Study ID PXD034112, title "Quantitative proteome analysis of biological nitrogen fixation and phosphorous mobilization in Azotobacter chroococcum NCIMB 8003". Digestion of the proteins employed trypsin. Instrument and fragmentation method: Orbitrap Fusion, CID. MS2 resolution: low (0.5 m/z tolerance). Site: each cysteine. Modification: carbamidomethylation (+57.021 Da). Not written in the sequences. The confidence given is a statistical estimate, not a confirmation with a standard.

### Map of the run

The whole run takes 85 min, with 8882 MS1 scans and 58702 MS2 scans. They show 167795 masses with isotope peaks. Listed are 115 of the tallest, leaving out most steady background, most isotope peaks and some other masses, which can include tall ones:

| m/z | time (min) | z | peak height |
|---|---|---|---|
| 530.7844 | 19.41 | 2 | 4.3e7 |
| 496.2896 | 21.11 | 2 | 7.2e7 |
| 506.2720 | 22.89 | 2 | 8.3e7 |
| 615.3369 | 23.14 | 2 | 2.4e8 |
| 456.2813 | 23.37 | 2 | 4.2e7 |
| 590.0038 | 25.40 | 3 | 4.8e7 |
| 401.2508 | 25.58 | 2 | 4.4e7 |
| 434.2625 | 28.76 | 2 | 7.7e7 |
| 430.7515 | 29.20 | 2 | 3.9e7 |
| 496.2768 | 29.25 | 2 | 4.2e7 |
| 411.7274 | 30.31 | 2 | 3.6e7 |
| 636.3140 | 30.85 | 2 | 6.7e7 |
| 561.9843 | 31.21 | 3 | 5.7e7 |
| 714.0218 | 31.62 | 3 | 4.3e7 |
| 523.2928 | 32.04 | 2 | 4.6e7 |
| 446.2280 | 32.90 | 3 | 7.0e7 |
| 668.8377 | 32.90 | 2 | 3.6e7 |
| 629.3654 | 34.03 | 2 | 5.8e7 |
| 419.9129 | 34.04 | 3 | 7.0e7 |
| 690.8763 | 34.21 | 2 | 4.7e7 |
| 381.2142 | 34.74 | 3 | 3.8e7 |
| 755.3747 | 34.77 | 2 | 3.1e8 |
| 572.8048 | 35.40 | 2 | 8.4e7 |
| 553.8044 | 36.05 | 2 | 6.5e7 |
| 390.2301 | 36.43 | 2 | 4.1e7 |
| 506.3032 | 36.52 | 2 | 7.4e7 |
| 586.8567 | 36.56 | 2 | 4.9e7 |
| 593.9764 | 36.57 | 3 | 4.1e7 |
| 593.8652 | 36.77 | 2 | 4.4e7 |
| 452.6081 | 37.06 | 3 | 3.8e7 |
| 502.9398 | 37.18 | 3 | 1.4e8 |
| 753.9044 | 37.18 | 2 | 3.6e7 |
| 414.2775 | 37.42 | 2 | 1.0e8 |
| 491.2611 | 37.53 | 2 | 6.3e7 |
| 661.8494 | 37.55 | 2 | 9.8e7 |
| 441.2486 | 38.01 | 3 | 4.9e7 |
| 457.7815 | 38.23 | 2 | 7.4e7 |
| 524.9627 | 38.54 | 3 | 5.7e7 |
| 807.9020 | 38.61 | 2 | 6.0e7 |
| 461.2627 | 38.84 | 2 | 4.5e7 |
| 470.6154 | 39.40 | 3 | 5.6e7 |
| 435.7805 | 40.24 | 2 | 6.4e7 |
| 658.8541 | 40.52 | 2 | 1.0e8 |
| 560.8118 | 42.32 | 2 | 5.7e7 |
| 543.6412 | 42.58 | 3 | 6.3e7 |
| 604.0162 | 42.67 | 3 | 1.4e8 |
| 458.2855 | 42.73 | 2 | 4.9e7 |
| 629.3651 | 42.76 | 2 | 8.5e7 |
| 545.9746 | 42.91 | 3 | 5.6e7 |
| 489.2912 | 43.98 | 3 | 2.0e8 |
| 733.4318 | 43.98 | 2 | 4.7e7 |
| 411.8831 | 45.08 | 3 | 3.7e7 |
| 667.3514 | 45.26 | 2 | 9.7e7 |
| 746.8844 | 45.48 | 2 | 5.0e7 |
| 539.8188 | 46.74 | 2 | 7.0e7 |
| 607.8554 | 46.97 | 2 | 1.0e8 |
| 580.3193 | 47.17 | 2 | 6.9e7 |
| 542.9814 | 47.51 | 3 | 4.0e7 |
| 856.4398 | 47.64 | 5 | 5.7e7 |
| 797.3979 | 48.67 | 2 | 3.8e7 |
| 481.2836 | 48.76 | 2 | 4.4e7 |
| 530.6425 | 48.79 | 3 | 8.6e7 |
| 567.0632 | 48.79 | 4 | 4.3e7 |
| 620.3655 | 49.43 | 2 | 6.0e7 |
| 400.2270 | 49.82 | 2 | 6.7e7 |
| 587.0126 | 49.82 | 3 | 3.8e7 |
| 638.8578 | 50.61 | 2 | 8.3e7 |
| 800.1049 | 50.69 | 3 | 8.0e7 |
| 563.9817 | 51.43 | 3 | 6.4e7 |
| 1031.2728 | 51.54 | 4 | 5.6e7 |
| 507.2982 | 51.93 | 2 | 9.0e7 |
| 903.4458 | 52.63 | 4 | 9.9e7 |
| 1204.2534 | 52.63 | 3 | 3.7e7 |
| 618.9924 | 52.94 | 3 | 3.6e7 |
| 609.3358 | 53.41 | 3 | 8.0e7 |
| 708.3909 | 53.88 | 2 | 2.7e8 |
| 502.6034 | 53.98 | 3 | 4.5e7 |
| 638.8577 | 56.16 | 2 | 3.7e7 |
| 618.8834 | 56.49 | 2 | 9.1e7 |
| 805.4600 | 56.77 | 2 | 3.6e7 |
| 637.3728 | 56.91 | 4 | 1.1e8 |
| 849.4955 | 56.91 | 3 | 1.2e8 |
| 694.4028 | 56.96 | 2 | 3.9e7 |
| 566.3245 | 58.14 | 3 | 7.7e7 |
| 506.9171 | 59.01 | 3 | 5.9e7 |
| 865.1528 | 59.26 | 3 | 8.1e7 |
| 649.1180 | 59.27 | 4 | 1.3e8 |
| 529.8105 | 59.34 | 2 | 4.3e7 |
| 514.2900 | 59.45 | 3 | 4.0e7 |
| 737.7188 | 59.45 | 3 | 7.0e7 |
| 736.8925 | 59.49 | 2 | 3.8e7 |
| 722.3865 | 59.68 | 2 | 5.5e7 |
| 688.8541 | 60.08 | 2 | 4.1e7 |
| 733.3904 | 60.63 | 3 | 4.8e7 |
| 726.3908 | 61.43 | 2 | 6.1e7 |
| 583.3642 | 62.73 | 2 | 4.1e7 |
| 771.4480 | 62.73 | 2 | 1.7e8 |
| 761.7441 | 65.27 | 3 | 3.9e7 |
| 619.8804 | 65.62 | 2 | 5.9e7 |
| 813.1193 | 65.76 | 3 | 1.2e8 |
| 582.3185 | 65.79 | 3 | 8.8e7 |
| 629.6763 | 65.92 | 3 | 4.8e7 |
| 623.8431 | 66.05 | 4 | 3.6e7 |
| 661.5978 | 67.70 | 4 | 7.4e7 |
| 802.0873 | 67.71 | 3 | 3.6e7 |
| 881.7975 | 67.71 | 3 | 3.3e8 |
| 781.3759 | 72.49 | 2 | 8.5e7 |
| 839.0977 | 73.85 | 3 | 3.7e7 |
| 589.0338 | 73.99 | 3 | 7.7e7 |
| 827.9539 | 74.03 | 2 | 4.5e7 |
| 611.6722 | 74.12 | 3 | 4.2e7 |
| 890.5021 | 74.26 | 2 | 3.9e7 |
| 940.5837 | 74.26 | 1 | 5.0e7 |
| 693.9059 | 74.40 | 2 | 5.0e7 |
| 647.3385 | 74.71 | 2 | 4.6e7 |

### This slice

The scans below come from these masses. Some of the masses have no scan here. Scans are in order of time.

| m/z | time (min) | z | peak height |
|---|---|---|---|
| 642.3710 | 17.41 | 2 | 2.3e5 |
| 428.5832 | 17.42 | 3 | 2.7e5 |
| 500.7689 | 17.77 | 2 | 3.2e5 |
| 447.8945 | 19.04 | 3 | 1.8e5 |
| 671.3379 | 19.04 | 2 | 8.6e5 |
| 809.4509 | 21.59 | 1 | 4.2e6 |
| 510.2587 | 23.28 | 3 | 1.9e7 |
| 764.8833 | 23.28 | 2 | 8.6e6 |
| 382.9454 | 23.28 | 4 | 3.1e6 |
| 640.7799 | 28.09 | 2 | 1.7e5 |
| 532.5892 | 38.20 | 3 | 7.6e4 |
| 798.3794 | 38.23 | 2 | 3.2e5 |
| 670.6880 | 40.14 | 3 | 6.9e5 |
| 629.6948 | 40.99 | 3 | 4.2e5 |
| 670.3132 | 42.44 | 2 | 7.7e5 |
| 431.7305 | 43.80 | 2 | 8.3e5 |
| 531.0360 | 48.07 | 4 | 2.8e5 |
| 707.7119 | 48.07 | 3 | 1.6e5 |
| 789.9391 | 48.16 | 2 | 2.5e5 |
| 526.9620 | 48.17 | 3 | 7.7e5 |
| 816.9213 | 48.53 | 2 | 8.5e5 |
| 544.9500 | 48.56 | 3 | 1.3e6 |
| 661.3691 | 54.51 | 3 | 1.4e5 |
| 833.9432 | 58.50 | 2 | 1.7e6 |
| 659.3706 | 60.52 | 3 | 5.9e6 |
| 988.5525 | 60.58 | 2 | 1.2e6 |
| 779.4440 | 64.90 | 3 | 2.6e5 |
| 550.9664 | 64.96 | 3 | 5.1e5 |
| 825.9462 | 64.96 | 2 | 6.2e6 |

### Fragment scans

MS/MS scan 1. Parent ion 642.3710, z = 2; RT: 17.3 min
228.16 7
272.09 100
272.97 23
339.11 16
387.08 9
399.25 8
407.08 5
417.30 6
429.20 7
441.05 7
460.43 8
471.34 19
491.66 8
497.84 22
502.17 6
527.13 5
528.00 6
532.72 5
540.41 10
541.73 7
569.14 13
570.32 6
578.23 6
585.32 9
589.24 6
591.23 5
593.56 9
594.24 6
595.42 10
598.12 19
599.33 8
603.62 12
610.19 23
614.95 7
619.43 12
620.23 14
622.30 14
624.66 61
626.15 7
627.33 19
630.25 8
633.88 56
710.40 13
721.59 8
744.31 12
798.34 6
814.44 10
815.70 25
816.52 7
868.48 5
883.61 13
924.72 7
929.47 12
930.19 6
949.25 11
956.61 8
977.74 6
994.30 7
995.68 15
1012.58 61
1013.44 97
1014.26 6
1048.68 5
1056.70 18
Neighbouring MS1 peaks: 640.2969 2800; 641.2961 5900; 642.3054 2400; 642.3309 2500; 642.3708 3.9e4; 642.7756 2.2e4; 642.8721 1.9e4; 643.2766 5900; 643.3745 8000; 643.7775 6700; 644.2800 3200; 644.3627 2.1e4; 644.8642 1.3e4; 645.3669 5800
Peak annotations: 272.09 -> y2 +PR; 744.31 -> y7; 815.70 -> y8 +A; 1056.70 -> y10 +QL; 228.16 -> b2 +AR; 540.41 -> b5 +QLA; 883.61 -> b9; 1012.58 -> b10 +E; 339.11 -> b3-NH3; 995.68 -> b10-NH3; 816.52 -> y8 M+1
Possible peptides:
* ARQLATGGKEPR, probability 0.90

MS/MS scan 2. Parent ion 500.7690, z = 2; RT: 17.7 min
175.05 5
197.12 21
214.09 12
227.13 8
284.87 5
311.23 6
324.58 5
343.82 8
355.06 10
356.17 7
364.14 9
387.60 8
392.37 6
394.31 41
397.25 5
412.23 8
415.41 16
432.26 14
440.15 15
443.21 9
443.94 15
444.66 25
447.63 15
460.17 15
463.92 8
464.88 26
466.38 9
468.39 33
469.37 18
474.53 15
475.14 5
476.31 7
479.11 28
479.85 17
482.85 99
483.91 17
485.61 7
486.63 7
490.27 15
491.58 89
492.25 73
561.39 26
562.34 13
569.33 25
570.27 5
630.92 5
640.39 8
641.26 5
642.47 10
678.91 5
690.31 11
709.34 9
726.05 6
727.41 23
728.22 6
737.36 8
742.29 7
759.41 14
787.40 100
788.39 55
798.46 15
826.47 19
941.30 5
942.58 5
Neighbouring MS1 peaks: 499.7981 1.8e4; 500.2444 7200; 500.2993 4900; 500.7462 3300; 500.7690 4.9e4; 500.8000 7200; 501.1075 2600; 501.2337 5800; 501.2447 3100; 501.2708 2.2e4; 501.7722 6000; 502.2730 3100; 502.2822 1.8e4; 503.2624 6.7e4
Peak annotations: 175.05 -> y1 +R; 432.26 -> y4 +ASV; 561.39 -> y5 +E; 690.31 -> y6 +E; 787.40 -> y7 +P; 394.31 -> y7^2; 214.09 -> b2 +GR; 311.23 -> b3 +P; 440.15 -> b4 +E; 569.33 -> b5 +E; 640.39 -> b6 +A; 727.41 -> b7 +S; 826.47 -> b8 +V; 197.12 -> b2-NH3; 709.34 -> b7-H2O; 798.46 -> a8; 491.58 -> parent-H2O^2; 570.27 -> b5 M+1; 728.22 -> b7 M+1; 788.39 -> y7 M+1
Possible peptides:
* GRPEEASVR, probability 0.95

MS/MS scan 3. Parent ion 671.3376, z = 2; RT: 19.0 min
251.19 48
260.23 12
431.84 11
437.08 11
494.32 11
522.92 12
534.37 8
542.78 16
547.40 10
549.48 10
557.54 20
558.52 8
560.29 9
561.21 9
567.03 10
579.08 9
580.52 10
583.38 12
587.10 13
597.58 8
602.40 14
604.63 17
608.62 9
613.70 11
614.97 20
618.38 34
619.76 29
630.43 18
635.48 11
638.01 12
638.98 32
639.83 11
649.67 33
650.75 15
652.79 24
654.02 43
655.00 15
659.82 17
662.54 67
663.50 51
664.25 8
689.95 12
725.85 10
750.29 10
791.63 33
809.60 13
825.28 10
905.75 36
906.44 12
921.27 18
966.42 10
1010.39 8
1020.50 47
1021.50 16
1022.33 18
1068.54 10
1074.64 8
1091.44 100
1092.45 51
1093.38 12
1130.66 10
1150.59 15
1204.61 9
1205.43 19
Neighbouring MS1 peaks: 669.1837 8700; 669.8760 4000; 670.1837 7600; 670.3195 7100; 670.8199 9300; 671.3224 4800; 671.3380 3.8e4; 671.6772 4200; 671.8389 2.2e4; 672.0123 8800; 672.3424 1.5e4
Peak annotations: 619.76 -> y6; 791.63 -> y8 +TA; 905.75 -> y9 +N; 1020.50 -> y10 +D; 1091.44 -> y11 +A; 1204.61 -> y12 +L; 251.19 -> b2 +HL; 1074.64 -> y11-NH3; 534.37 -> b5-NH3; 635.48 -> b6-NH3; 662.54 -> parent-H2O^2; 1021.50 -> y10 M+1; 1092.45 -> y11 M+1
Possible peptides:
* HLADNTATSQGAR, probability 0.99

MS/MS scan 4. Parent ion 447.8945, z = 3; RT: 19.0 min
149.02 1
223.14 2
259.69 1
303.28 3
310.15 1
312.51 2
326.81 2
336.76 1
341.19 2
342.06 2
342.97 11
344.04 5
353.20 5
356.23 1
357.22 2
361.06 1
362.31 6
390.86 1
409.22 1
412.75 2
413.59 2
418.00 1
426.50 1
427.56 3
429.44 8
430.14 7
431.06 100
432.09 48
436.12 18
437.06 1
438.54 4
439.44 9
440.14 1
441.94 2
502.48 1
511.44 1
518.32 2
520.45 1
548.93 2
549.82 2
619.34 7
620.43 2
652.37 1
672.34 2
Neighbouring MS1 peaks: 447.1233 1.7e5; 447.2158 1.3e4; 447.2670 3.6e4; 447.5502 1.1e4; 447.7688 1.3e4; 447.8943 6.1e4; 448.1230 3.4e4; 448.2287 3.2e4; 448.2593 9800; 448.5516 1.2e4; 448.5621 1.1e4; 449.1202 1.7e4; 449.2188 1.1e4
Peak annotations: 303.28 -> y3 +GAR; 431.06 -> y4 +Q; 518.32 -> y5 +S; 619.34 -> y6 +T; 326.81 -> b6^2; 362.31 -> b7^2 +A; 412.75 -> b8^2 +T; 672.34 -> y7-H2O; 353.20 -> b7-H2O^2; 620.43 -> y6 M+1
Possible peptides:
* HLADNTATSQGAR, probability 0.99

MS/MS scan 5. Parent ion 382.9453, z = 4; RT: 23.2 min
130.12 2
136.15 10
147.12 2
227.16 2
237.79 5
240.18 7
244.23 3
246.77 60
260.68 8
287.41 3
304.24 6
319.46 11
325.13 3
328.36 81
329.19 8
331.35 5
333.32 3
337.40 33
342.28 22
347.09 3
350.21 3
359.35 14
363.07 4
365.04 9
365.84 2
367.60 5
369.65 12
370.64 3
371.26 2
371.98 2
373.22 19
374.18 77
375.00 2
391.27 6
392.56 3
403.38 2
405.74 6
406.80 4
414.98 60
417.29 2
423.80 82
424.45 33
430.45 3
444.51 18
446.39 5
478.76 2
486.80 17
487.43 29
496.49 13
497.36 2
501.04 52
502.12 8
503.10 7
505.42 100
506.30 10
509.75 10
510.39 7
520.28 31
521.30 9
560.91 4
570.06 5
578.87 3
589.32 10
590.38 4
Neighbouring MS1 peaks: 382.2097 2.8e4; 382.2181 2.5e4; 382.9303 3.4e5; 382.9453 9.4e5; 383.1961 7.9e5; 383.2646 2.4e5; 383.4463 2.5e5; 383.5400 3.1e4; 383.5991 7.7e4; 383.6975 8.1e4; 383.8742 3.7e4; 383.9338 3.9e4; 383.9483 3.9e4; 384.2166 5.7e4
Peak annotations: 304.24 -> y2 +ER; 391.27 -> y3 +S; 246.77 -> y4^2 +T; 589.32 -> y5 +P; 359.35 -> y6^2 +K; 423.80 -> y7^2 +E; 505.42 -> y8^2 +Y; 337.40 -> y8^3; 578.87 -> y9^2 +F; 244.23 -> b2 +SR; 373.22 -> b3 +E; 520.28 -> b4 +F; 342.28 -> b5^2 +Y; 496.49 -> y8-H2O^2; 136.15 -> imm. Y; 521.30 -> b4 M+1; 590.38 -> y5 M+1
Possible peptides:
* SREFYEKPTSER, probability 0.99

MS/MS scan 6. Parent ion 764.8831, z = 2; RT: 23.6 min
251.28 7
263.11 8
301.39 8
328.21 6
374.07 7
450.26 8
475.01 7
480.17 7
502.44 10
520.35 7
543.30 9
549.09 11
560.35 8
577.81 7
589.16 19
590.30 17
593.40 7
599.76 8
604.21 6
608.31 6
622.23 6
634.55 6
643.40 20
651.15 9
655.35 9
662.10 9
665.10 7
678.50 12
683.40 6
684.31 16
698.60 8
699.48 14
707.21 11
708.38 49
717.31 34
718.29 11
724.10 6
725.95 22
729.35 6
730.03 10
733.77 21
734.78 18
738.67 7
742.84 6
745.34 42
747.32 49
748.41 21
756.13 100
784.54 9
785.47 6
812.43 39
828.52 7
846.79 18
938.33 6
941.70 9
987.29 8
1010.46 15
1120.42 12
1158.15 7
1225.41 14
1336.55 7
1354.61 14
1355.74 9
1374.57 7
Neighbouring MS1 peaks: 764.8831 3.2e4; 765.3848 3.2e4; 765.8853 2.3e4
Peak annotations: 589.16 -> y5; 717.31 -> y6 +K; 643.40 -> y10^2; 520.35 -> b4; 683.40 -> b5 +Y; 812.43 -> b6 +E; 1225.41 -> b10; 1354.61 -> b11 +E; 374.07 -> y3-NH3; 828.52 -> y7-H2O; 665.10 -> b5-H2O; 1120.42 -> b9-H2O; 1336.55 -> b11-H2O; 655.35 -> a5; 756.13 -> parent-H2O^2; 718.29 -> y6 M+1; 1355.74 -> b11 M+1
Possible peptides:
* SREFYEKPTSER, probability 0.99

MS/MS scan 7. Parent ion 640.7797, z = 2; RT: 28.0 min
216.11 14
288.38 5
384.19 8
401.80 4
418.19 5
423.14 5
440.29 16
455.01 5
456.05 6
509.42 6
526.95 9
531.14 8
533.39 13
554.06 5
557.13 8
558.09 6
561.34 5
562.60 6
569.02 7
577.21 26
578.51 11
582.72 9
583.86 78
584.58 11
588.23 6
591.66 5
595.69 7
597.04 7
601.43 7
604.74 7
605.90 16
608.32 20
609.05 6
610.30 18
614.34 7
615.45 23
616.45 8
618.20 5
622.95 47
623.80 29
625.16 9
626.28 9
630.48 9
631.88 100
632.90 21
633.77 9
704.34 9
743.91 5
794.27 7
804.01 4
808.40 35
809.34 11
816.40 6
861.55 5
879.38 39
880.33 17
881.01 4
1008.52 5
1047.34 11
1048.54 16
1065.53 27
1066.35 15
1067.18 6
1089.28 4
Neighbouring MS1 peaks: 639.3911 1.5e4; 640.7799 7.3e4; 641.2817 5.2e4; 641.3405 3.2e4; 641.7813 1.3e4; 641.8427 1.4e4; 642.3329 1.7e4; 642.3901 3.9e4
Peak annotations: 288.38 -> y2 +LR; 577.21 -> y4 +CE; 808.40 -> y6 +CA; 879.38 -> y7 +A; 440.29 -> y7^2; 1008.52 -> y8 +E; 1065.53 -> y9 +G; 533.39 -> y9^2; 583.86 -> y10^2 +T; 216.11 -> b2 +NT; 704.34 -> b7; 384.19 -> b4-H2O; 456.05 -> b5-NH3; 1089.28 -> b10-NH3; 631.88 -> parent-H2O^2; 809.34 -> y6 M+1; 880.33 -> y7 M+1; 1066.35 -> y9 M+1
Possible peptides:
* NTGEACACELR, probability 0.99

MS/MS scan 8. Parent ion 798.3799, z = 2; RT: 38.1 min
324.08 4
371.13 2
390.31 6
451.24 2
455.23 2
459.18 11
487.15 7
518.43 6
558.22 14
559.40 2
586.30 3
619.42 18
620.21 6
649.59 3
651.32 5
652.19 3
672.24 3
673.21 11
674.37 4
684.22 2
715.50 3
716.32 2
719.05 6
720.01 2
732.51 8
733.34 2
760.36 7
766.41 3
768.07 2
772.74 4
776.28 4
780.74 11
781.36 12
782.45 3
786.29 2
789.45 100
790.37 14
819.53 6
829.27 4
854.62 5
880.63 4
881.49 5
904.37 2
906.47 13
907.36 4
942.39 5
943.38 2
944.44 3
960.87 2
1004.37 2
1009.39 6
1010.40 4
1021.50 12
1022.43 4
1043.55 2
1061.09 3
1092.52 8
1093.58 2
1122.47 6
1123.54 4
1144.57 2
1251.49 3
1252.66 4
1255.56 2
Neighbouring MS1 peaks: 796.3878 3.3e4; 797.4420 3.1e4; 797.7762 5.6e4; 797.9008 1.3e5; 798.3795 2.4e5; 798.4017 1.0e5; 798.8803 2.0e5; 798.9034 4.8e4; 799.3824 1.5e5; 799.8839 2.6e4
Peak annotations: 390.31 -> y3 +NTR; 518.43 -> y4 +Q; 619.42 -> y5 +T; 732.51 -> y6 +L; 819.53 -> y7 +S; 906.47 -> y8 +S; 1021.50 -> y9 +D; 1092.52 -> y10 +A; 715.50 -> y6-NH3; 324.08 -> b3-NH3; 487.15 -> b4-NH3; 558.22 -> b5-NH3; 672.24 -> b6-H2O; 673.21 -> b6-NH3; 760.36 -> b7-NH3; 789.45 -> parent-H2O^2; 559.40 -> b5-NH3 M+1; 674.37 -> b6-NH3 M+1; 733.34 -> y6 M+1; 907.36 -> y8 M+1; 1022.43 -> y9 M+1; 1093.58 -> y10 M+1
Possible peptides:
* QPDYADSSLTQNTR, probability 0.99

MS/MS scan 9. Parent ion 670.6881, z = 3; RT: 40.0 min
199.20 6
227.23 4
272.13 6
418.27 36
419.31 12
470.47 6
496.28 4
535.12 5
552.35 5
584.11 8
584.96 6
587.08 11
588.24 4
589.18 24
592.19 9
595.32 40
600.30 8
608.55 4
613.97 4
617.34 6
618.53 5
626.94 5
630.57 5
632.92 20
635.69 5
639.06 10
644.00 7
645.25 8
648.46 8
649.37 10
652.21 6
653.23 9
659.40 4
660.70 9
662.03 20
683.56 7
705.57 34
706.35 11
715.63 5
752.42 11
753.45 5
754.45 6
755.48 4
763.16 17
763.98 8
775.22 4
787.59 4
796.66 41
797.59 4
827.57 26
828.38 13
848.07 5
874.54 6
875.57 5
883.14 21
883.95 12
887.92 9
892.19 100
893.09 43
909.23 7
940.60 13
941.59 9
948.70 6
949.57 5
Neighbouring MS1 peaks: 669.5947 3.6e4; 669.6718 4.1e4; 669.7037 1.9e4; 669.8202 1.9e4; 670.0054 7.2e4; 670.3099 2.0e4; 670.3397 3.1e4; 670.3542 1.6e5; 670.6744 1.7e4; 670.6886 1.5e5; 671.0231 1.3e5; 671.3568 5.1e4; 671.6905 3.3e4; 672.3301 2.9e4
Peak annotations: 418.27 -> y3 +WGR; 648.46 -> y10^2; 705.57 -> y12^2 +GG; 763.16 -> y13^2 +D; 827.57 -> y14^2 +E; 892.19 -> y15^2 +E; 595.32 -> y15^3; 948.70 -> y16^2 +I; 632.92 -> y16^3; 227.23 -> b2 +LI; 600.30 -> b5 +EED; 796.66 -> b14^2; 645.25 -> y5-NH3; 883.14 -> y15-H2O^2; 199.20 -> a2; 419.31 -> y3 M+1
Possible peptides:
* LIEEDGGKVHRLEDWGR isolated at M+1, probability 0.99

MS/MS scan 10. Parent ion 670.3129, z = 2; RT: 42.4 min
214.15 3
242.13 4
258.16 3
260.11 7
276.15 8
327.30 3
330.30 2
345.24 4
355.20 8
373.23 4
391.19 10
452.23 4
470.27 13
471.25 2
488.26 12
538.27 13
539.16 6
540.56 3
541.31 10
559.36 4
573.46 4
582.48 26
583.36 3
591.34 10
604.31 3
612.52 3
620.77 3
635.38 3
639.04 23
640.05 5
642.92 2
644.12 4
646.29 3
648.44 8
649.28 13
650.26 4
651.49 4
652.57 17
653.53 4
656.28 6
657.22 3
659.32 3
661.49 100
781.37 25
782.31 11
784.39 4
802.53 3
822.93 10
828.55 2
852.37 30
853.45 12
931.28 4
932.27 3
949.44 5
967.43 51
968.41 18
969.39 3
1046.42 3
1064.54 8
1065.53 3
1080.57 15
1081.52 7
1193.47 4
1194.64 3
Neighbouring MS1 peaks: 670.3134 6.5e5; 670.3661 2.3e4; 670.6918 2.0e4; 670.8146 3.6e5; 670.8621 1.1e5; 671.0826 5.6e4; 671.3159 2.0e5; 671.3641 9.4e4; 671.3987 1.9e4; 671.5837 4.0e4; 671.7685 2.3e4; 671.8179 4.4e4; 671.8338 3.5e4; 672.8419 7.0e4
Peak annotations: 276.15 -> y2 +EK; 391.19 -> y3 +D; 538.27 -> y4 +F; 781.37 -> y6 +DQ; 852.37 -> y7 +A; 967.43 -> y8 +D; 1080.57 -> y9 +L; 591.34 -> y10^2 +T; 260.11 -> b3 +TGT; 488.26 -> b5 +LD; 559.36 -> b6 +A; 802.53 -> b8 +DQ; 1064.54 -> b10 +FD; 1193.47 -> b11 +E; 258.16 -> y2-H2O; 649.28 -> y5-NH3; 582.48 -> y10-H2O^2; 242.13 -> b3-H2O; 355.20 -> b4-H2O; 470.27 -> b5-H2O; 541.31 -> b6-H2O; 656.28 -> b7-H2O; 784.39 -> b8-H2O; 1046.42 -> b10-H2O; 345.24 -> a4; 646.29 -> a7; 661.49 -> parent-H2O^2; 539.16 -> y4 M+1; 650.26 -> y5-NH3 M+1; 657.22 -> b7-H2O M+1; 782.31 -> y6 M+1; 853.45 -> y7 M+1; 968.41 -> y8 M+1; 1065.53 -> b10 M+1; 1081.52 -> y9 M+1; 1194.64 -> b11 M+1
Possible peptides:
* TGTLDADQFDEK, probability 0.99

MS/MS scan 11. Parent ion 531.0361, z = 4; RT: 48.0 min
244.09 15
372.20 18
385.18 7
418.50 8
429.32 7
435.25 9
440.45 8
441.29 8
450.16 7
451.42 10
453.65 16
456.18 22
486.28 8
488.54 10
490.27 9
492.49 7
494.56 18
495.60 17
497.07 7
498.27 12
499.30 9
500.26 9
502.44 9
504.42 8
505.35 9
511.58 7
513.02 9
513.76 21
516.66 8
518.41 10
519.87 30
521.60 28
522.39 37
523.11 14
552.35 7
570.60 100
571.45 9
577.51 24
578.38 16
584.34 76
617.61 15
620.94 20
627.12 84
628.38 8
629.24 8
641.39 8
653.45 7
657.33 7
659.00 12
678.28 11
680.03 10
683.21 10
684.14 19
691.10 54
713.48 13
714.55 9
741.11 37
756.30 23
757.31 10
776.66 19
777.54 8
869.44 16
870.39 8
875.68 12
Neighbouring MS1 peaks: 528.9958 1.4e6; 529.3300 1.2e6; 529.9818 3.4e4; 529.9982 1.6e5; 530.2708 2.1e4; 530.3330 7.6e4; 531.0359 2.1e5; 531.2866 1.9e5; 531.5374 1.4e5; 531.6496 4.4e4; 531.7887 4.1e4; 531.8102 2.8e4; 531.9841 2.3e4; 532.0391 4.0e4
Peak annotations: 570.60 -> y9^2; 627.12 -> y10^2 +L; 776.66 -> y13^2 +ADL; 875.68 -> y15^2 +PT; 584.34 -> y15^3; 244.09 -> b3 +AGD; 372.20 -> b4 +Q; 756.30 -> b8; 869.44 -> b9 +L; 435.25 -> b9^2; 552.35 -> b6-H2O; 741.11 -> y12^2 or b14^2; 757.31 -> b8 M+1; 870.39 -> b9 M+1
Possible peptides:
* AGDQPTADLLTQRLEVHEK, probability 0.99

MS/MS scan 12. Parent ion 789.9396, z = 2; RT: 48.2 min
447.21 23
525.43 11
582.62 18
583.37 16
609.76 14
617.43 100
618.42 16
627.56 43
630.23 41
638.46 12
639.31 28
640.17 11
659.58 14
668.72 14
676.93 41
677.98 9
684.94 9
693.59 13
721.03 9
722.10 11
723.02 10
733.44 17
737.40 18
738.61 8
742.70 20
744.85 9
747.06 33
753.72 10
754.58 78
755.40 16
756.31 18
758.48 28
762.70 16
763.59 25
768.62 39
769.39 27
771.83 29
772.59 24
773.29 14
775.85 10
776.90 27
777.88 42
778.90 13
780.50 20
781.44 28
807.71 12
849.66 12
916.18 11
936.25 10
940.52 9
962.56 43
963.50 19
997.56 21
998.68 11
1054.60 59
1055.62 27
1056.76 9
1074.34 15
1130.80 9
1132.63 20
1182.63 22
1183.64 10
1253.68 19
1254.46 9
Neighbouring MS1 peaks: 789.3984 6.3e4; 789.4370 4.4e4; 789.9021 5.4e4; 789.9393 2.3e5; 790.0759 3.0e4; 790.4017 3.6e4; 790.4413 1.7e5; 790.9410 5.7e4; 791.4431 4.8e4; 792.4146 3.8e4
Peak annotations: 447.21 -> y4; 617.43 -> y6 +GL; 754.58 -> y7 +H; 940.52 -> y8 +W; 997.56 -> y9 +G; 1054.60 -> y10 +G; 1182.63 -> y11 +Q; 1253.68 -> y12 +A; 627.56 -> y12^2; 676.93 -> y13^2 +V; 733.44 -> y14^2 +L; 525.43 -> b5; 962.56 -> b9; 1132.63 -> b11 +GL; 737.40 -> y7-NH3; 618.42 -> y6 M+1; 755.40 -> y7 M+1; 963.50 -> b9 M+1; 998.68 -> y9 M+1; 1055.62 -> y10 M+1; 1183.64 -> y11 M+1
Possible peptides:
* LLVAQGGWHGLGNTR, probability 0.99

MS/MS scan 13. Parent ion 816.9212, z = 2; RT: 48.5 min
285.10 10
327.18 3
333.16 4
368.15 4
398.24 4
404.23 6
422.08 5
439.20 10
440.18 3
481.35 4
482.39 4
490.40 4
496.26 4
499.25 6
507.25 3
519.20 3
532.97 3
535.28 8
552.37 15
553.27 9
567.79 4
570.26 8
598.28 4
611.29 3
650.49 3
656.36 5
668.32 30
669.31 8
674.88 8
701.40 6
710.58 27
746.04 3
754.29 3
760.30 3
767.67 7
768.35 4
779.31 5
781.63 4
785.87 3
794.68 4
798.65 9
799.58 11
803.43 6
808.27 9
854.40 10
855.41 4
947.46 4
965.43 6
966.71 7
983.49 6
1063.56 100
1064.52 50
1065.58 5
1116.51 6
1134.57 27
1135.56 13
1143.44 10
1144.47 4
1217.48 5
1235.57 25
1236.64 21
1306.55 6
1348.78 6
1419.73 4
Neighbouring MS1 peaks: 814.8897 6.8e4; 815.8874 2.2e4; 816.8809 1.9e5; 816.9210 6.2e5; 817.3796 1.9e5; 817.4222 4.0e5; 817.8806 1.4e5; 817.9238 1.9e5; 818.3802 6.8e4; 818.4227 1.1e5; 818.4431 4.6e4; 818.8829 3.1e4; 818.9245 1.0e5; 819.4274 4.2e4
Peak annotations: 333.16 -> y3 +SAR; 404.23 -> y4 +A; 519.20 -> y5 +D; 656.36 -> y6 +H; 803.43 -> y7 +F; 1063.56 -> y9 +PY; 1134.57 -> y10 +A; 567.79 -> y10^2; 1235.57 -> y11 +T; 1348.78 -> y12 +L; 674.88 -> y12^2; 1419.73 -> y13 +A; 710.58 -> y13^2; 285.10 -> b3 +NVA; 398.24 -> b4 +L; 499.25 -> b5 +T; 570.26 -> b6 +A; 1116.51 -> y10-H2O; 481.35 -> b5-H2O; 482.39 -> b5-NH3; 552.37 -> b6-H2O; 808.27 -> parent-H2O^2; 1064.52 -> y9 M+1; 1135.56 -> y10 M+1; 1236.64 -> y11 M+1
Possible peptides:
* NVALTAPYFHDASAR, probability 0.99

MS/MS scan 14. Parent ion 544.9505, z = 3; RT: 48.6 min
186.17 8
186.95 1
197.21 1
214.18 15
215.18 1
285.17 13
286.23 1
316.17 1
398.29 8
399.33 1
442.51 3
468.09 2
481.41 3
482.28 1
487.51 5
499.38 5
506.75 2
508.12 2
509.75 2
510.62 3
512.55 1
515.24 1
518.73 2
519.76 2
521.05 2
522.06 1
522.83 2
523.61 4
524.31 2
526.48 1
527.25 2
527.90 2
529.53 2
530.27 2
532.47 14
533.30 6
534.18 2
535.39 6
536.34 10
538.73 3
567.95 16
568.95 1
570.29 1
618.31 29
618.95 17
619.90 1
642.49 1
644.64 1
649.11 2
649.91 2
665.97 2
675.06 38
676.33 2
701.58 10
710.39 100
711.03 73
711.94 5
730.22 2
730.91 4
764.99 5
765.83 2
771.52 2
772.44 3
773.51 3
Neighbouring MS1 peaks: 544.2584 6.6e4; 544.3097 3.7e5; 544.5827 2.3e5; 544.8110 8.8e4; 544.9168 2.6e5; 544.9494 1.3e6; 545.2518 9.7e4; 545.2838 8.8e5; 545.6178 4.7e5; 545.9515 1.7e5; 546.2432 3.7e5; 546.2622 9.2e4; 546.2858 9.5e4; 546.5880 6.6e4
Same neutral mass as scan 13, at another charge and at about the same time. Shared peaks include that scan's b3, b4, b5, y10^2, y12^2 and y13^2.
Peak annotations: 532.47 -> y9^2; 567.95 -> y10^2 +A; 618.31 -> y11^2 +T; 675.06 -> y12^2 +L; 710.39 -> y13^2 +A; 214.18 -> b2 +NV; 285.17 -> b3 +A; 398.29 -> b4 +L; 499.38 -> b5 +T; 701.58 -> y13-H2O^2; 481.41 -> b5-H2O; 186.17 -> a2; 399.33 -> b4 M+1
Possible peptides:
* NVALTAPYFHDASAR, probability 0.90

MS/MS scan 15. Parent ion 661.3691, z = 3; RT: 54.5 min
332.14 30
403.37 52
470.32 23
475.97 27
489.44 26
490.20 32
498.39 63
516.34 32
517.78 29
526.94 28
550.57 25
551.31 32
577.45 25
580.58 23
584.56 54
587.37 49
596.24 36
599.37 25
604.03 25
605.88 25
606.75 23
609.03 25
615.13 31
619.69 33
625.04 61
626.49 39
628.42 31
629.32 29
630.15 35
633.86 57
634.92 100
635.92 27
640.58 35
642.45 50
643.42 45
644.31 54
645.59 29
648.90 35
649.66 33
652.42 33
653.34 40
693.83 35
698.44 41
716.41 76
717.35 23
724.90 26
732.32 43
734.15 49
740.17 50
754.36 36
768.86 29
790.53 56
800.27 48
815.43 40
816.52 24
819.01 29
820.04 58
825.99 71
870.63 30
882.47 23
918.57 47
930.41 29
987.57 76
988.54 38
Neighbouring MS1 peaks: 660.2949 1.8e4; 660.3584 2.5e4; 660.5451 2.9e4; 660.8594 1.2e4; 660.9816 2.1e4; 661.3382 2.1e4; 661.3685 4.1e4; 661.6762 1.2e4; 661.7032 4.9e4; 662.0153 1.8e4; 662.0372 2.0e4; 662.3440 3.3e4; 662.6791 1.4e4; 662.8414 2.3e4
Peak annotations: 332.14 -> y3 +GQK; 403.37 -> y4 +A; 516.34 -> y5 +I; 587.37 -> y6 +A; 716.41 -> y7 +E; 815.43 -> y8 +V; 930.41 -> y9 +D; 987.57 -> y10 +G; 615.13 -> y12^2 +QL; 470.32 -> b4; 754.36 -> b7 +NGI; 882.47 -> b8 +Q; 498.39 -> b9^2 +L; 526.94 -> b10^2 +G; 584.56 -> b11^2 +D; 633.86 -> b12^2 +V; 698.44 -> b13^2 +E; 734.15 -> b14^2 +A; 790.53 -> b15^2 +I; 825.99 -> b16^2 +A; 918.57 -> b18^2 +GQ; 605.88 -> y12-H2O^2; 489.44 -> b9-H2O^2; 517.78 -> b10-H2O^2; 724.90 -> b14-H2O^2; 717.35 -> y7 M+1; 816.52 -> y8 M+1; 988.54 -> y10 M+1
Possible peptides:
* LARENGIQLGDVEAIAGQK, probability 0.99

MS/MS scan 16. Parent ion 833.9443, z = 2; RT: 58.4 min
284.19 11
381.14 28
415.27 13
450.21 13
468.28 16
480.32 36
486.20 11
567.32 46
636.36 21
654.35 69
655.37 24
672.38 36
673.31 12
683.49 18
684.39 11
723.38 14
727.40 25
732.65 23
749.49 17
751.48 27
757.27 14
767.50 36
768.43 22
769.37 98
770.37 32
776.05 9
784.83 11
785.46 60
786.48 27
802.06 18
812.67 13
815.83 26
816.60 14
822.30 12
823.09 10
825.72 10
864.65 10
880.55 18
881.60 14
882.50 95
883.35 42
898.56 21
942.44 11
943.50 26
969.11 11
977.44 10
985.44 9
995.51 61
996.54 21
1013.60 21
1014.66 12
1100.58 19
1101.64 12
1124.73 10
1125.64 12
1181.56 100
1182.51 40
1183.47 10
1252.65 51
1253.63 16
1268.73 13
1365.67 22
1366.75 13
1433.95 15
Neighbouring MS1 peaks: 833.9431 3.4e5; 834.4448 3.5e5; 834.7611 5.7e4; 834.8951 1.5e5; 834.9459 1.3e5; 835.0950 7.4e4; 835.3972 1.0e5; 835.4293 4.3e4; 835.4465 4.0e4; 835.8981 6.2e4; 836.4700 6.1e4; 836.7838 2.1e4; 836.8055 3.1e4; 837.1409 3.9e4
Peak annotations: 381.14 -> y3 +M[+15.9949]SK; 480.32 -> y4 +V; 567.32 -> y5 +S; 654.35 -> y6 +S; 769.37 -> y7 +D; 882.50 -> y8 +I; 995.51 -> y9 +I; 1181.56 -> y11 +GE; 1252.65 -> y12 +A; 1365.67 -> y13 +L; 683.49 -> y13^2; 415.27 -> b4; 486.20 -> b5 +A; 672.38 -> b7 +GE; 785.46 -> b8 +I; 898.56 -> b9 +I; 1013.60 -> b10 +D; 1100.58 -> b11 +S; 636.36 -> y6-H2O; 284.19 -> b3-H2O; 468.28 -> b5-H2O; 767.50 -> b8-H2O; 880.55 -> b9-H2O; 1268.73 -> b13-H2O; 655.37 -> y6 M+1; 673.31 -> b7 M+1; 768.43 -> b8-H2O M+1; 770.37 -> y7 M+1; 786.48 -> b8 M+1; 883.35 -> y8 M+1; 996.54 -> y9 M+1; 1014.66 -> b10 M+1; 1101.64 -> b11 M+1; 1182.51 -> y11 M+1; 1253.63 -> y12 M+1; 1366.75 -> y13 M+1
Possible peptides:
* TTVLAGEIIDSSVM[+15.9949]SK, probability 0.99

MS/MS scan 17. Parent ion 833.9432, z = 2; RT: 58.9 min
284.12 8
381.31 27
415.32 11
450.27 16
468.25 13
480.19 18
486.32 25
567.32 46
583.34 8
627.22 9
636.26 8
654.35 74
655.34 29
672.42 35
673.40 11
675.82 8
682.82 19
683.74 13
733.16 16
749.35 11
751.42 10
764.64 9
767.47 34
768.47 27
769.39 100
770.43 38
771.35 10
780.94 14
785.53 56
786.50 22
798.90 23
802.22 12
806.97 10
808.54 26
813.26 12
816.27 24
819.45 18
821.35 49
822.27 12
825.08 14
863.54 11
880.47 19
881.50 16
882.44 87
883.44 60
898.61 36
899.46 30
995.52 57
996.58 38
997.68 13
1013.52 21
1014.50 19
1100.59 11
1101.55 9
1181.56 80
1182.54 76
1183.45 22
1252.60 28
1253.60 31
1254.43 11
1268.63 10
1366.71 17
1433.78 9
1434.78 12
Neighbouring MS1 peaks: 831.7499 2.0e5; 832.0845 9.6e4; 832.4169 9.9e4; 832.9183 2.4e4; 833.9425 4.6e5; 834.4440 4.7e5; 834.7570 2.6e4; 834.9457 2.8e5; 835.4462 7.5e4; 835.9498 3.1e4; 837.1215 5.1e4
Same precursor as scan 16. Recurring here: that scan's y4, y5, y6, y7, y8, y9, y11 and y12.
Peak annotations: 381.31 -> y3 +M[+15.9949]SK; 480.19 -> y4 +V; 567.32 -> y5 +S; 654.35 -> y6 +S; 769.39 -> y7 +D; 882.44 -> y8 +I; 995.52 -> y9 +I; 1181.56 -> y11 +GE; 1252.60 -> y12 +A; 733.16 -> y14^2 +VL; 415.32 -> b4; 486.32 -> b5 +A; 672.42 -> b7 +GE; 785.53 -> b8 +I; 898.61 -> b9 +I; 1013.52 -> b10 +D; 1100.59 -> b11 +S; 1433.78 -> b14 +SVM[+15.9949]; 751.42 -> y7-H2O; 284.12 -> b3-H2O; 468.25 -> b5-H2O; 767.47 -> b8-H2O; 880.47 -> b9-H2O; 1268.63 -> b13-H2O; 825.08 -> parent-H2O^2; 655.34 -> y6 M+1; 673.40 -> b7 M+1; 770.43 -> y7 M+1; 786.50 -> b8 M+1; 883.44 -> y8 M+1; 996.58 -> y9 M+1; 1101.55 -> b11 M+1
Possible peptides:
* TTVLAGEIIDSSVM[+15.9949]SK, probability 0.99

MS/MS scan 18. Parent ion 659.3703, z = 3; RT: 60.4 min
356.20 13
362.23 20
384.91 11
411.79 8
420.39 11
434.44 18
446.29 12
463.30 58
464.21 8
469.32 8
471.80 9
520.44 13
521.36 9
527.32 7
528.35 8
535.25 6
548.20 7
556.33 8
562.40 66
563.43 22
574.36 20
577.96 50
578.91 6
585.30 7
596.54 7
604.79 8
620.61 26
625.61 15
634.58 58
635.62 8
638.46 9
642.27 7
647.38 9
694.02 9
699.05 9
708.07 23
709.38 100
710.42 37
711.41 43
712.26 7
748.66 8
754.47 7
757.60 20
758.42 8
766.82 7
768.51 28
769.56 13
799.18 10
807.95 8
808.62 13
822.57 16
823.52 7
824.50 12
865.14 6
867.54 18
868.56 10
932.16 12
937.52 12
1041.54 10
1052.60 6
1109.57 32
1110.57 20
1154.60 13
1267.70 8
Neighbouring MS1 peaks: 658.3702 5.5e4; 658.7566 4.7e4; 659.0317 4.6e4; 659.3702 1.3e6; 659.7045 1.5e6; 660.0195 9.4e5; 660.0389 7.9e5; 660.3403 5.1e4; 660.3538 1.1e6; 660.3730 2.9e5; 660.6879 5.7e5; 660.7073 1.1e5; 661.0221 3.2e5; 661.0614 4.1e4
Peak annotations: 362.23 -> y3 +NTK; 463.30 -> y4 +T; 562.40 -> y5 +V; 709.38 -> y6 +F; 822.57 -> y7 +L; 411.79 -> y7^2; 937.52 -> y8 +D; 469.32 -> y8^2; 1052.60 -> y9 +D; 1109.57 -> y10 +G; 604.79 -> y11^2 +V; 932.16 -> y17^2; 527.32 -> b5; 768.51 -> b7 +QL; 384.91 -> b7^2; 867.54 -> b8 +V; 434.44 -> b8^2; 520.44 -> b10^2 +GD; 1154.60 -> b11 +D; 577.96 -> b11^2; 1267.70 -> b12 +L; 634.58 -> b12^2; 708.07 -> b13^2 +F; 757.60 -> b14^2 +V; 807.95 -> b15^2 +T; 865.14 -> b16^2 +N; 446.29 -> y4-NH3; 638.46 -> b6-NH3; 625.61 -> b12-H2O^2; 699.05 -> b13-H2O^2; 748.66 -> b14-H2O^2; 799.18 -> b15-H2O^2; 464.21 -> y4 M+1; 563.43 -> y5 M+1; 710.42 -> y6 M+1; 769.56 -> b7 M+1; 823.52 -> y7 M+1; 868.56 -> b8 M+1; 1110.57 -> y10 M+1
Possible peptides:
* IGEKVQLVGDDLFVTNTK, probability 0.99

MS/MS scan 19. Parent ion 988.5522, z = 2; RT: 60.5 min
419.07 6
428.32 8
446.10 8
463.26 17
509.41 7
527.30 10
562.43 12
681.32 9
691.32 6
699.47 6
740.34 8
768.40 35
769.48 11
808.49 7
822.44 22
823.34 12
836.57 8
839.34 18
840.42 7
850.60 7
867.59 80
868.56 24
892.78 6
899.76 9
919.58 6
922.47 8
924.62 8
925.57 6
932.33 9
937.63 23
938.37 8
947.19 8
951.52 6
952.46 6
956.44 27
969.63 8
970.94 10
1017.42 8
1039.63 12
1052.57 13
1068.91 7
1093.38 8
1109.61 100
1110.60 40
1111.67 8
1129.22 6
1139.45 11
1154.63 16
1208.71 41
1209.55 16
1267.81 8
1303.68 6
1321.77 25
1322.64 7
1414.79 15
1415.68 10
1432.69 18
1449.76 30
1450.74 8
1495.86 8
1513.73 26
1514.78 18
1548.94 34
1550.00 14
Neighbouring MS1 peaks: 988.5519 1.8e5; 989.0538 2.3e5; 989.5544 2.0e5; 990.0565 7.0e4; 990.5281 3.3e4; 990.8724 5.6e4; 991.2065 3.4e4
Same neutral mass as scan 18, in a different charge state and at about the same time. Shared peaks include that scan's b12, y4, y5, y7, y8, y9, y10 and y17^2.
Peak annotations: 463.26 -> y4; 562.43 -> y5 +V; 822.44 -> y7 +LF; 937.63 -> y8 +D; 1052.57 -> y9 +D; 1109.61 -> y10 +G; 1208.71 -> y11 +V; 1321.77 -> y12 +L; 1449.76 -> y13 +Q; 1548.94 -> y14 +V; 932.33 -> y17^2 +GEK; 428.32 -> b4; 527.30 -> b5 +V; 768.40 -> b7 +QL; 867.59 -> b8 +V; 924.62 -> b9 +G; 1039.63 -> b10 +D; 1154.63 -> b11 +D; 1267.81 -> b12 +L; 1414.79 -> b13 +F; 1513.73 -> b14 +V; 691.32 -> y6-H2O; 919.58 -> y8-H2O; 1303.68 -> y12-H2O; 1432.69 -> y13-NH3; 509.41 -> b5-H2O; 850.60 -> b8-NH3; 1495.86 -> b14-H2O; 769.48 -> b7 M+1; 823.34 -> y7 M+1; 868.56 -> b8 M+1; 925.57 -> b9 M+1; 1110.60 -> y10 M+1; 1209.55 -> y11 M+1; 1322.64 -> y12 M+1; 1415.68 -> b13 M+1; 1450.74 -> y13 M+1; 1514.78 -> b14 M+1; 1550.00 -> y14 M+1
Possible peptides:
* IGEKVQLVGDDLFVTNTK, probability 0.99

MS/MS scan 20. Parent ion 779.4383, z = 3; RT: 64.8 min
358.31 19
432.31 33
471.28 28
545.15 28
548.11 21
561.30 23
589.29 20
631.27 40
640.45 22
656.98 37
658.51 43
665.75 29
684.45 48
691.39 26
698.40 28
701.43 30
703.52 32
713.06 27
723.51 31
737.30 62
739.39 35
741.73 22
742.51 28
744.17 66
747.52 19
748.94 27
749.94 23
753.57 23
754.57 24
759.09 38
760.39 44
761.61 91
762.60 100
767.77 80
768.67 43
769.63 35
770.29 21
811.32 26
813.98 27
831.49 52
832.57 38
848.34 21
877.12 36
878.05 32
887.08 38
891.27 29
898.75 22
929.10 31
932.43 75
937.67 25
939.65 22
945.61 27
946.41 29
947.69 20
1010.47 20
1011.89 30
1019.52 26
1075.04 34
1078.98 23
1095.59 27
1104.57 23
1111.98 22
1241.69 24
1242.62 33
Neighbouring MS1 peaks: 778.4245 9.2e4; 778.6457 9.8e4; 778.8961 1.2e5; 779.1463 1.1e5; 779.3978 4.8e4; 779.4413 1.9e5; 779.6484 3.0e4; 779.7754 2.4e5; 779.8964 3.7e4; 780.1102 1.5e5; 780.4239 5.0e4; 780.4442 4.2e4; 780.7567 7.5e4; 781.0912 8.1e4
Peak annotations: 631.27 -> y6; 760.39 -> y7 +E; 831.49 -> y8 +A; 932.43 -> y9 +T; 548.11 -> y10^2 +Y; 877.12 -> y16^2; 1111.98 -> y20^2; 471.28 -> b4; 1241.69 -> b11; 753.57 -> b13^2 +YT; 1095.59 -> y10 or b20^2
Possible peptides:
* IDELIKPVFDAYTAETGVKVK, probability 0.90

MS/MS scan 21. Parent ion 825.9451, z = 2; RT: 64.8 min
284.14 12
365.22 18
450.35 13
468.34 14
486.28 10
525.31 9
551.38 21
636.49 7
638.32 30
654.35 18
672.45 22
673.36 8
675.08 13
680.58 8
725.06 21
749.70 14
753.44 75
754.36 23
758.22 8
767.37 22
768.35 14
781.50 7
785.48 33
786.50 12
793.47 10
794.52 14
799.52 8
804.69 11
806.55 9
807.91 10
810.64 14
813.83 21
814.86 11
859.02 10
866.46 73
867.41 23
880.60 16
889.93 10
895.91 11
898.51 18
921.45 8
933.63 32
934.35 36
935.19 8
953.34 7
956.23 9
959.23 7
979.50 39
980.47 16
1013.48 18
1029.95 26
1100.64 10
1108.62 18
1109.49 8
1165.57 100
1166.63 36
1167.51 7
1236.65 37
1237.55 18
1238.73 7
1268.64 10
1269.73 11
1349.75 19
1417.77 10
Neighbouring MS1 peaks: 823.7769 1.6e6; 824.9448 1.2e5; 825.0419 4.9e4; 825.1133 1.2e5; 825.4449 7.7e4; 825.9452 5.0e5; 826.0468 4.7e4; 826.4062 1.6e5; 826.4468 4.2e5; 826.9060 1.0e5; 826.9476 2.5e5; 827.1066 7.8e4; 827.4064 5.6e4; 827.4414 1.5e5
Against scan 17, the neutral mass is about 16.00 Da lighter. The peaks in common include scan 17's b5, b7, b8, b9, b10 and b11. Shifted by that mass: scan 17's b14 to 1417.77, y3 to 365.22, y5 to 551.38, y6 to 638.32, y7 to 753.44.
Peak annotations: 365.22 -> y3 +MSK; 551.38 -> y5 +SV; 638.32 -> y6 +S; 753.44 -> y7 +D; 866.46 -> y8 +I; 979.50 -> y9 +I; 1108.62 -> y10 +E; 1165.57 -> y11 +G; 1236.65 -> y12 +A; 1349.75 -> y13 +L; 725.06 -> y14^2 +V; 486.28 -> b5; 672.45 -> b7 +GE; 785.48 -> b8 +I; 898.51 -> b9 +I; 1013.48 -> b10 +D; 1100.64 -> b11 +S; 1417.77 -> b14 +SVM; 284.14 -> b3-H2O; 468.34 -> b5-H2O; 525.31 -> b6-H2O; 654.35 -> b7-H2O; 767.37 -> b8-H2O; 880.60 -> b9-H2O; 1268.64 -> b13-H2O; 673.36 -> b7 M+1; 754.36 -> y7 M+1; 768.35 -> b8-H2O M+1; 786.50 -> b8 M+1; 867.41 -> y8 M+1; 980.47 -> y9 M+1; 1109.49 -> y10 M+1; 1166.63 -> y11 M+1; 1237.55 -> y12 M+1
Possible peptides:
* TTVLAGEIIDSSVMSK, probability 0.99

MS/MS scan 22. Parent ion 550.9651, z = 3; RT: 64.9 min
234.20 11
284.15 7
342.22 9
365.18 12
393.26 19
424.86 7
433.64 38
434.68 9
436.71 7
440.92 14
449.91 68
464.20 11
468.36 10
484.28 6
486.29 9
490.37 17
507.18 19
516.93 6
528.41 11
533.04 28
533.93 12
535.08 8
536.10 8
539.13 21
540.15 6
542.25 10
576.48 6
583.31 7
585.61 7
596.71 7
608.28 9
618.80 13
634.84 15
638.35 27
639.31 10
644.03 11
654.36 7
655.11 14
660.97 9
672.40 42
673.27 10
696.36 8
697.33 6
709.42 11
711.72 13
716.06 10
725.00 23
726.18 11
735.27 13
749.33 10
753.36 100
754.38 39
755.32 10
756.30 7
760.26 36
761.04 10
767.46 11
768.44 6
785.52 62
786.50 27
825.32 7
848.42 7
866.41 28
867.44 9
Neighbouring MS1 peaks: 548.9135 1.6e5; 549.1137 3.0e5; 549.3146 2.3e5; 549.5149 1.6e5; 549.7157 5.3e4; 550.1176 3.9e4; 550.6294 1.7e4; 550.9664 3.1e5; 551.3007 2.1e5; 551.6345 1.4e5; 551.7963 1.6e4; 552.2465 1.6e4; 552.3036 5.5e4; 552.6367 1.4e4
Same neutral mass as scan 21, in a different charge state and at about the same time. Recurring here: that scan's b5, b7, b8, y3, y6, y7, y8 and y14^2.
Peak annotations: 234.20 -> y2 +SK; 365.18 -> y3 +M; 464.20 -> y4 +V; 638.35 -> y6 +SS; 753.36 -> y7 +D; 866.41 -> y8 +I; 433.64 -> y8^2; 490.37 -> y9^2 +I; 583.31 -> y11^2 +GE; 618.80 -> y12^2 +A; 725.00 -> y14^2 +VL; 486.29 -> b5; 672.40 -> b7 +GE; 785.52 -> b8 +I; 393.26 -> b8^2; 449.91 -> b9^2 +I; 644.03 -> b13^2; 709.42 -> b14^2 +M; 848.42 -> y8-H2O; 424.86 -> y8-H2O^2; 284.15 -> b3-H2O; 654.36 -> b7-H2O; 440.92 -> b9-H2O^2; 634.84 -> b13-H2O^2; 639.31 -> y6 M+1; 673.27 -> b7 M+1; 754.38 -> y7 M+1; 786.50 -> b8 M+1; 867.44 -> y8 M+1
Possible peptides:
* TTVLAGEIIDSSVMSK, probability 0.99

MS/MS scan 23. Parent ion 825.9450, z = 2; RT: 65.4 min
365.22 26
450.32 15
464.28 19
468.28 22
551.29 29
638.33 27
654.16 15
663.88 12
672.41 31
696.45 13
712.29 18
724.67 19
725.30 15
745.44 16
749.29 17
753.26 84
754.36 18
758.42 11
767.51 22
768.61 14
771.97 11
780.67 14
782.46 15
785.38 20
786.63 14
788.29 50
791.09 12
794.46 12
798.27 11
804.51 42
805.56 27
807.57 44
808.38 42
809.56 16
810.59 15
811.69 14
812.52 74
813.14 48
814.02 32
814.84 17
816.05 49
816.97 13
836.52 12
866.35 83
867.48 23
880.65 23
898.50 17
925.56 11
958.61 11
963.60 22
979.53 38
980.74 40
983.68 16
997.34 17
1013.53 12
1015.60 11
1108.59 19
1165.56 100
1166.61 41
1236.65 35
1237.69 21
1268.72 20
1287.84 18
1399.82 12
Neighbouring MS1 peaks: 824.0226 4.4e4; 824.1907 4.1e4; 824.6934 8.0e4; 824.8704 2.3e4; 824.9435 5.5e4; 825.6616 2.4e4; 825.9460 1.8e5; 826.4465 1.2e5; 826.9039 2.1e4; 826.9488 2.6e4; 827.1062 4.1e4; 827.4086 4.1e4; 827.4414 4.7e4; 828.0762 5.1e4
The same precursor as scan 21. Recurring here: scan 21's y5, y6, y7, y8, y9, y10, y11 and y12.
Peak annotations: 365.22 -> y3 +MSK; 464.28 -> y4 +V; 551.29 -> y5 +S; 638.33 -> y6 +S; 753.26 -> y7 +D; 866.35 -> y8 +I; 979.53 -> y9 +I; 1108.59 -> y10 +E; 1165.56 -> y11 +G; 1236.65 -> y12 +A; 672.41 -> b7; 785.38 -> b8 +I; 898.50 -> b9 +I; 1013.53 -> b10 +D; 468.28 -> b5-H2O; 767.51 -> b8-H2O; 1268.72 -> b13-H2O; 1399.82 -> b14-H2O; 754.36 -> y7 M+1; 867.48 -> y8 M+1; 1166.61 -> y11 M+1; 1237.69 -> y12 M+1
Possible peptides:
* TTVLAGEIIDSSVMSK, probability 0.99

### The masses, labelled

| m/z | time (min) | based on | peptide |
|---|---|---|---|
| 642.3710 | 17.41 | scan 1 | ARQLATGGKEPR |
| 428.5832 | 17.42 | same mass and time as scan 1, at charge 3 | ARQLATGGKEPR |
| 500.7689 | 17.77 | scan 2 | GRPEEASVR |
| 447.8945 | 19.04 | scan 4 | HLADNTATSQGAR |
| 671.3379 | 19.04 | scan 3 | HLADNTATSQGAR |
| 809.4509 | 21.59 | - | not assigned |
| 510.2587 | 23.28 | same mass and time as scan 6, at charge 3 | SREFYEKPTSER |
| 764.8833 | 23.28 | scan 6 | SREFYEKPTSER |
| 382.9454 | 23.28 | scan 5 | SREFYEKPTSER |
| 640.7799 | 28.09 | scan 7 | NTGEACACELR |
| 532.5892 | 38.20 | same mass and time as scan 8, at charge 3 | QPDYADSSLTQNTR |
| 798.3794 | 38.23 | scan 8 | QPDYADSSLTQNTR |
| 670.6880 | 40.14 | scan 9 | LIEEDGGKVHRLEDWGR isolated at M+1 |
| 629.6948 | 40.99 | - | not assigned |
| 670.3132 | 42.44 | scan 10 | TGTLDADQFDEK |
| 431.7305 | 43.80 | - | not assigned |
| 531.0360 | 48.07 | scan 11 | AGDQPTADLLTQRLEVHEK |
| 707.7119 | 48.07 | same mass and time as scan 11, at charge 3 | AGDQPTADLLTQRLEVHEK |
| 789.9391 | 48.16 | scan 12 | LLVAQGGWHGLGNTR |
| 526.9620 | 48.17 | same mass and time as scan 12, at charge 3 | LLVAQGGWHGLGNTR |
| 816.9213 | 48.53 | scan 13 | NVALTAPYFHDASAR |
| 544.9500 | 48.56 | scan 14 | NVALTAPYFHDASAR |
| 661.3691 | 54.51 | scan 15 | LARENGIQLGDVEAIAGQK |
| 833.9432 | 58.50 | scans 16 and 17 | TTVLAGEIIDSSVM[+15.9949]SK |
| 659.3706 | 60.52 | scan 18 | IGEKVQLVGDDLFVTNTK |
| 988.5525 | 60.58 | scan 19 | IGEKVQLVGDDLFVTNTK |
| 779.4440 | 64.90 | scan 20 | IDELIKPVFDAYTAETGVKVK |
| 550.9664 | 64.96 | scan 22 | TTVLAGEIIDSSVMSK |
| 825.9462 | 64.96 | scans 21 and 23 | TTVLAGEIIDSSVMSK |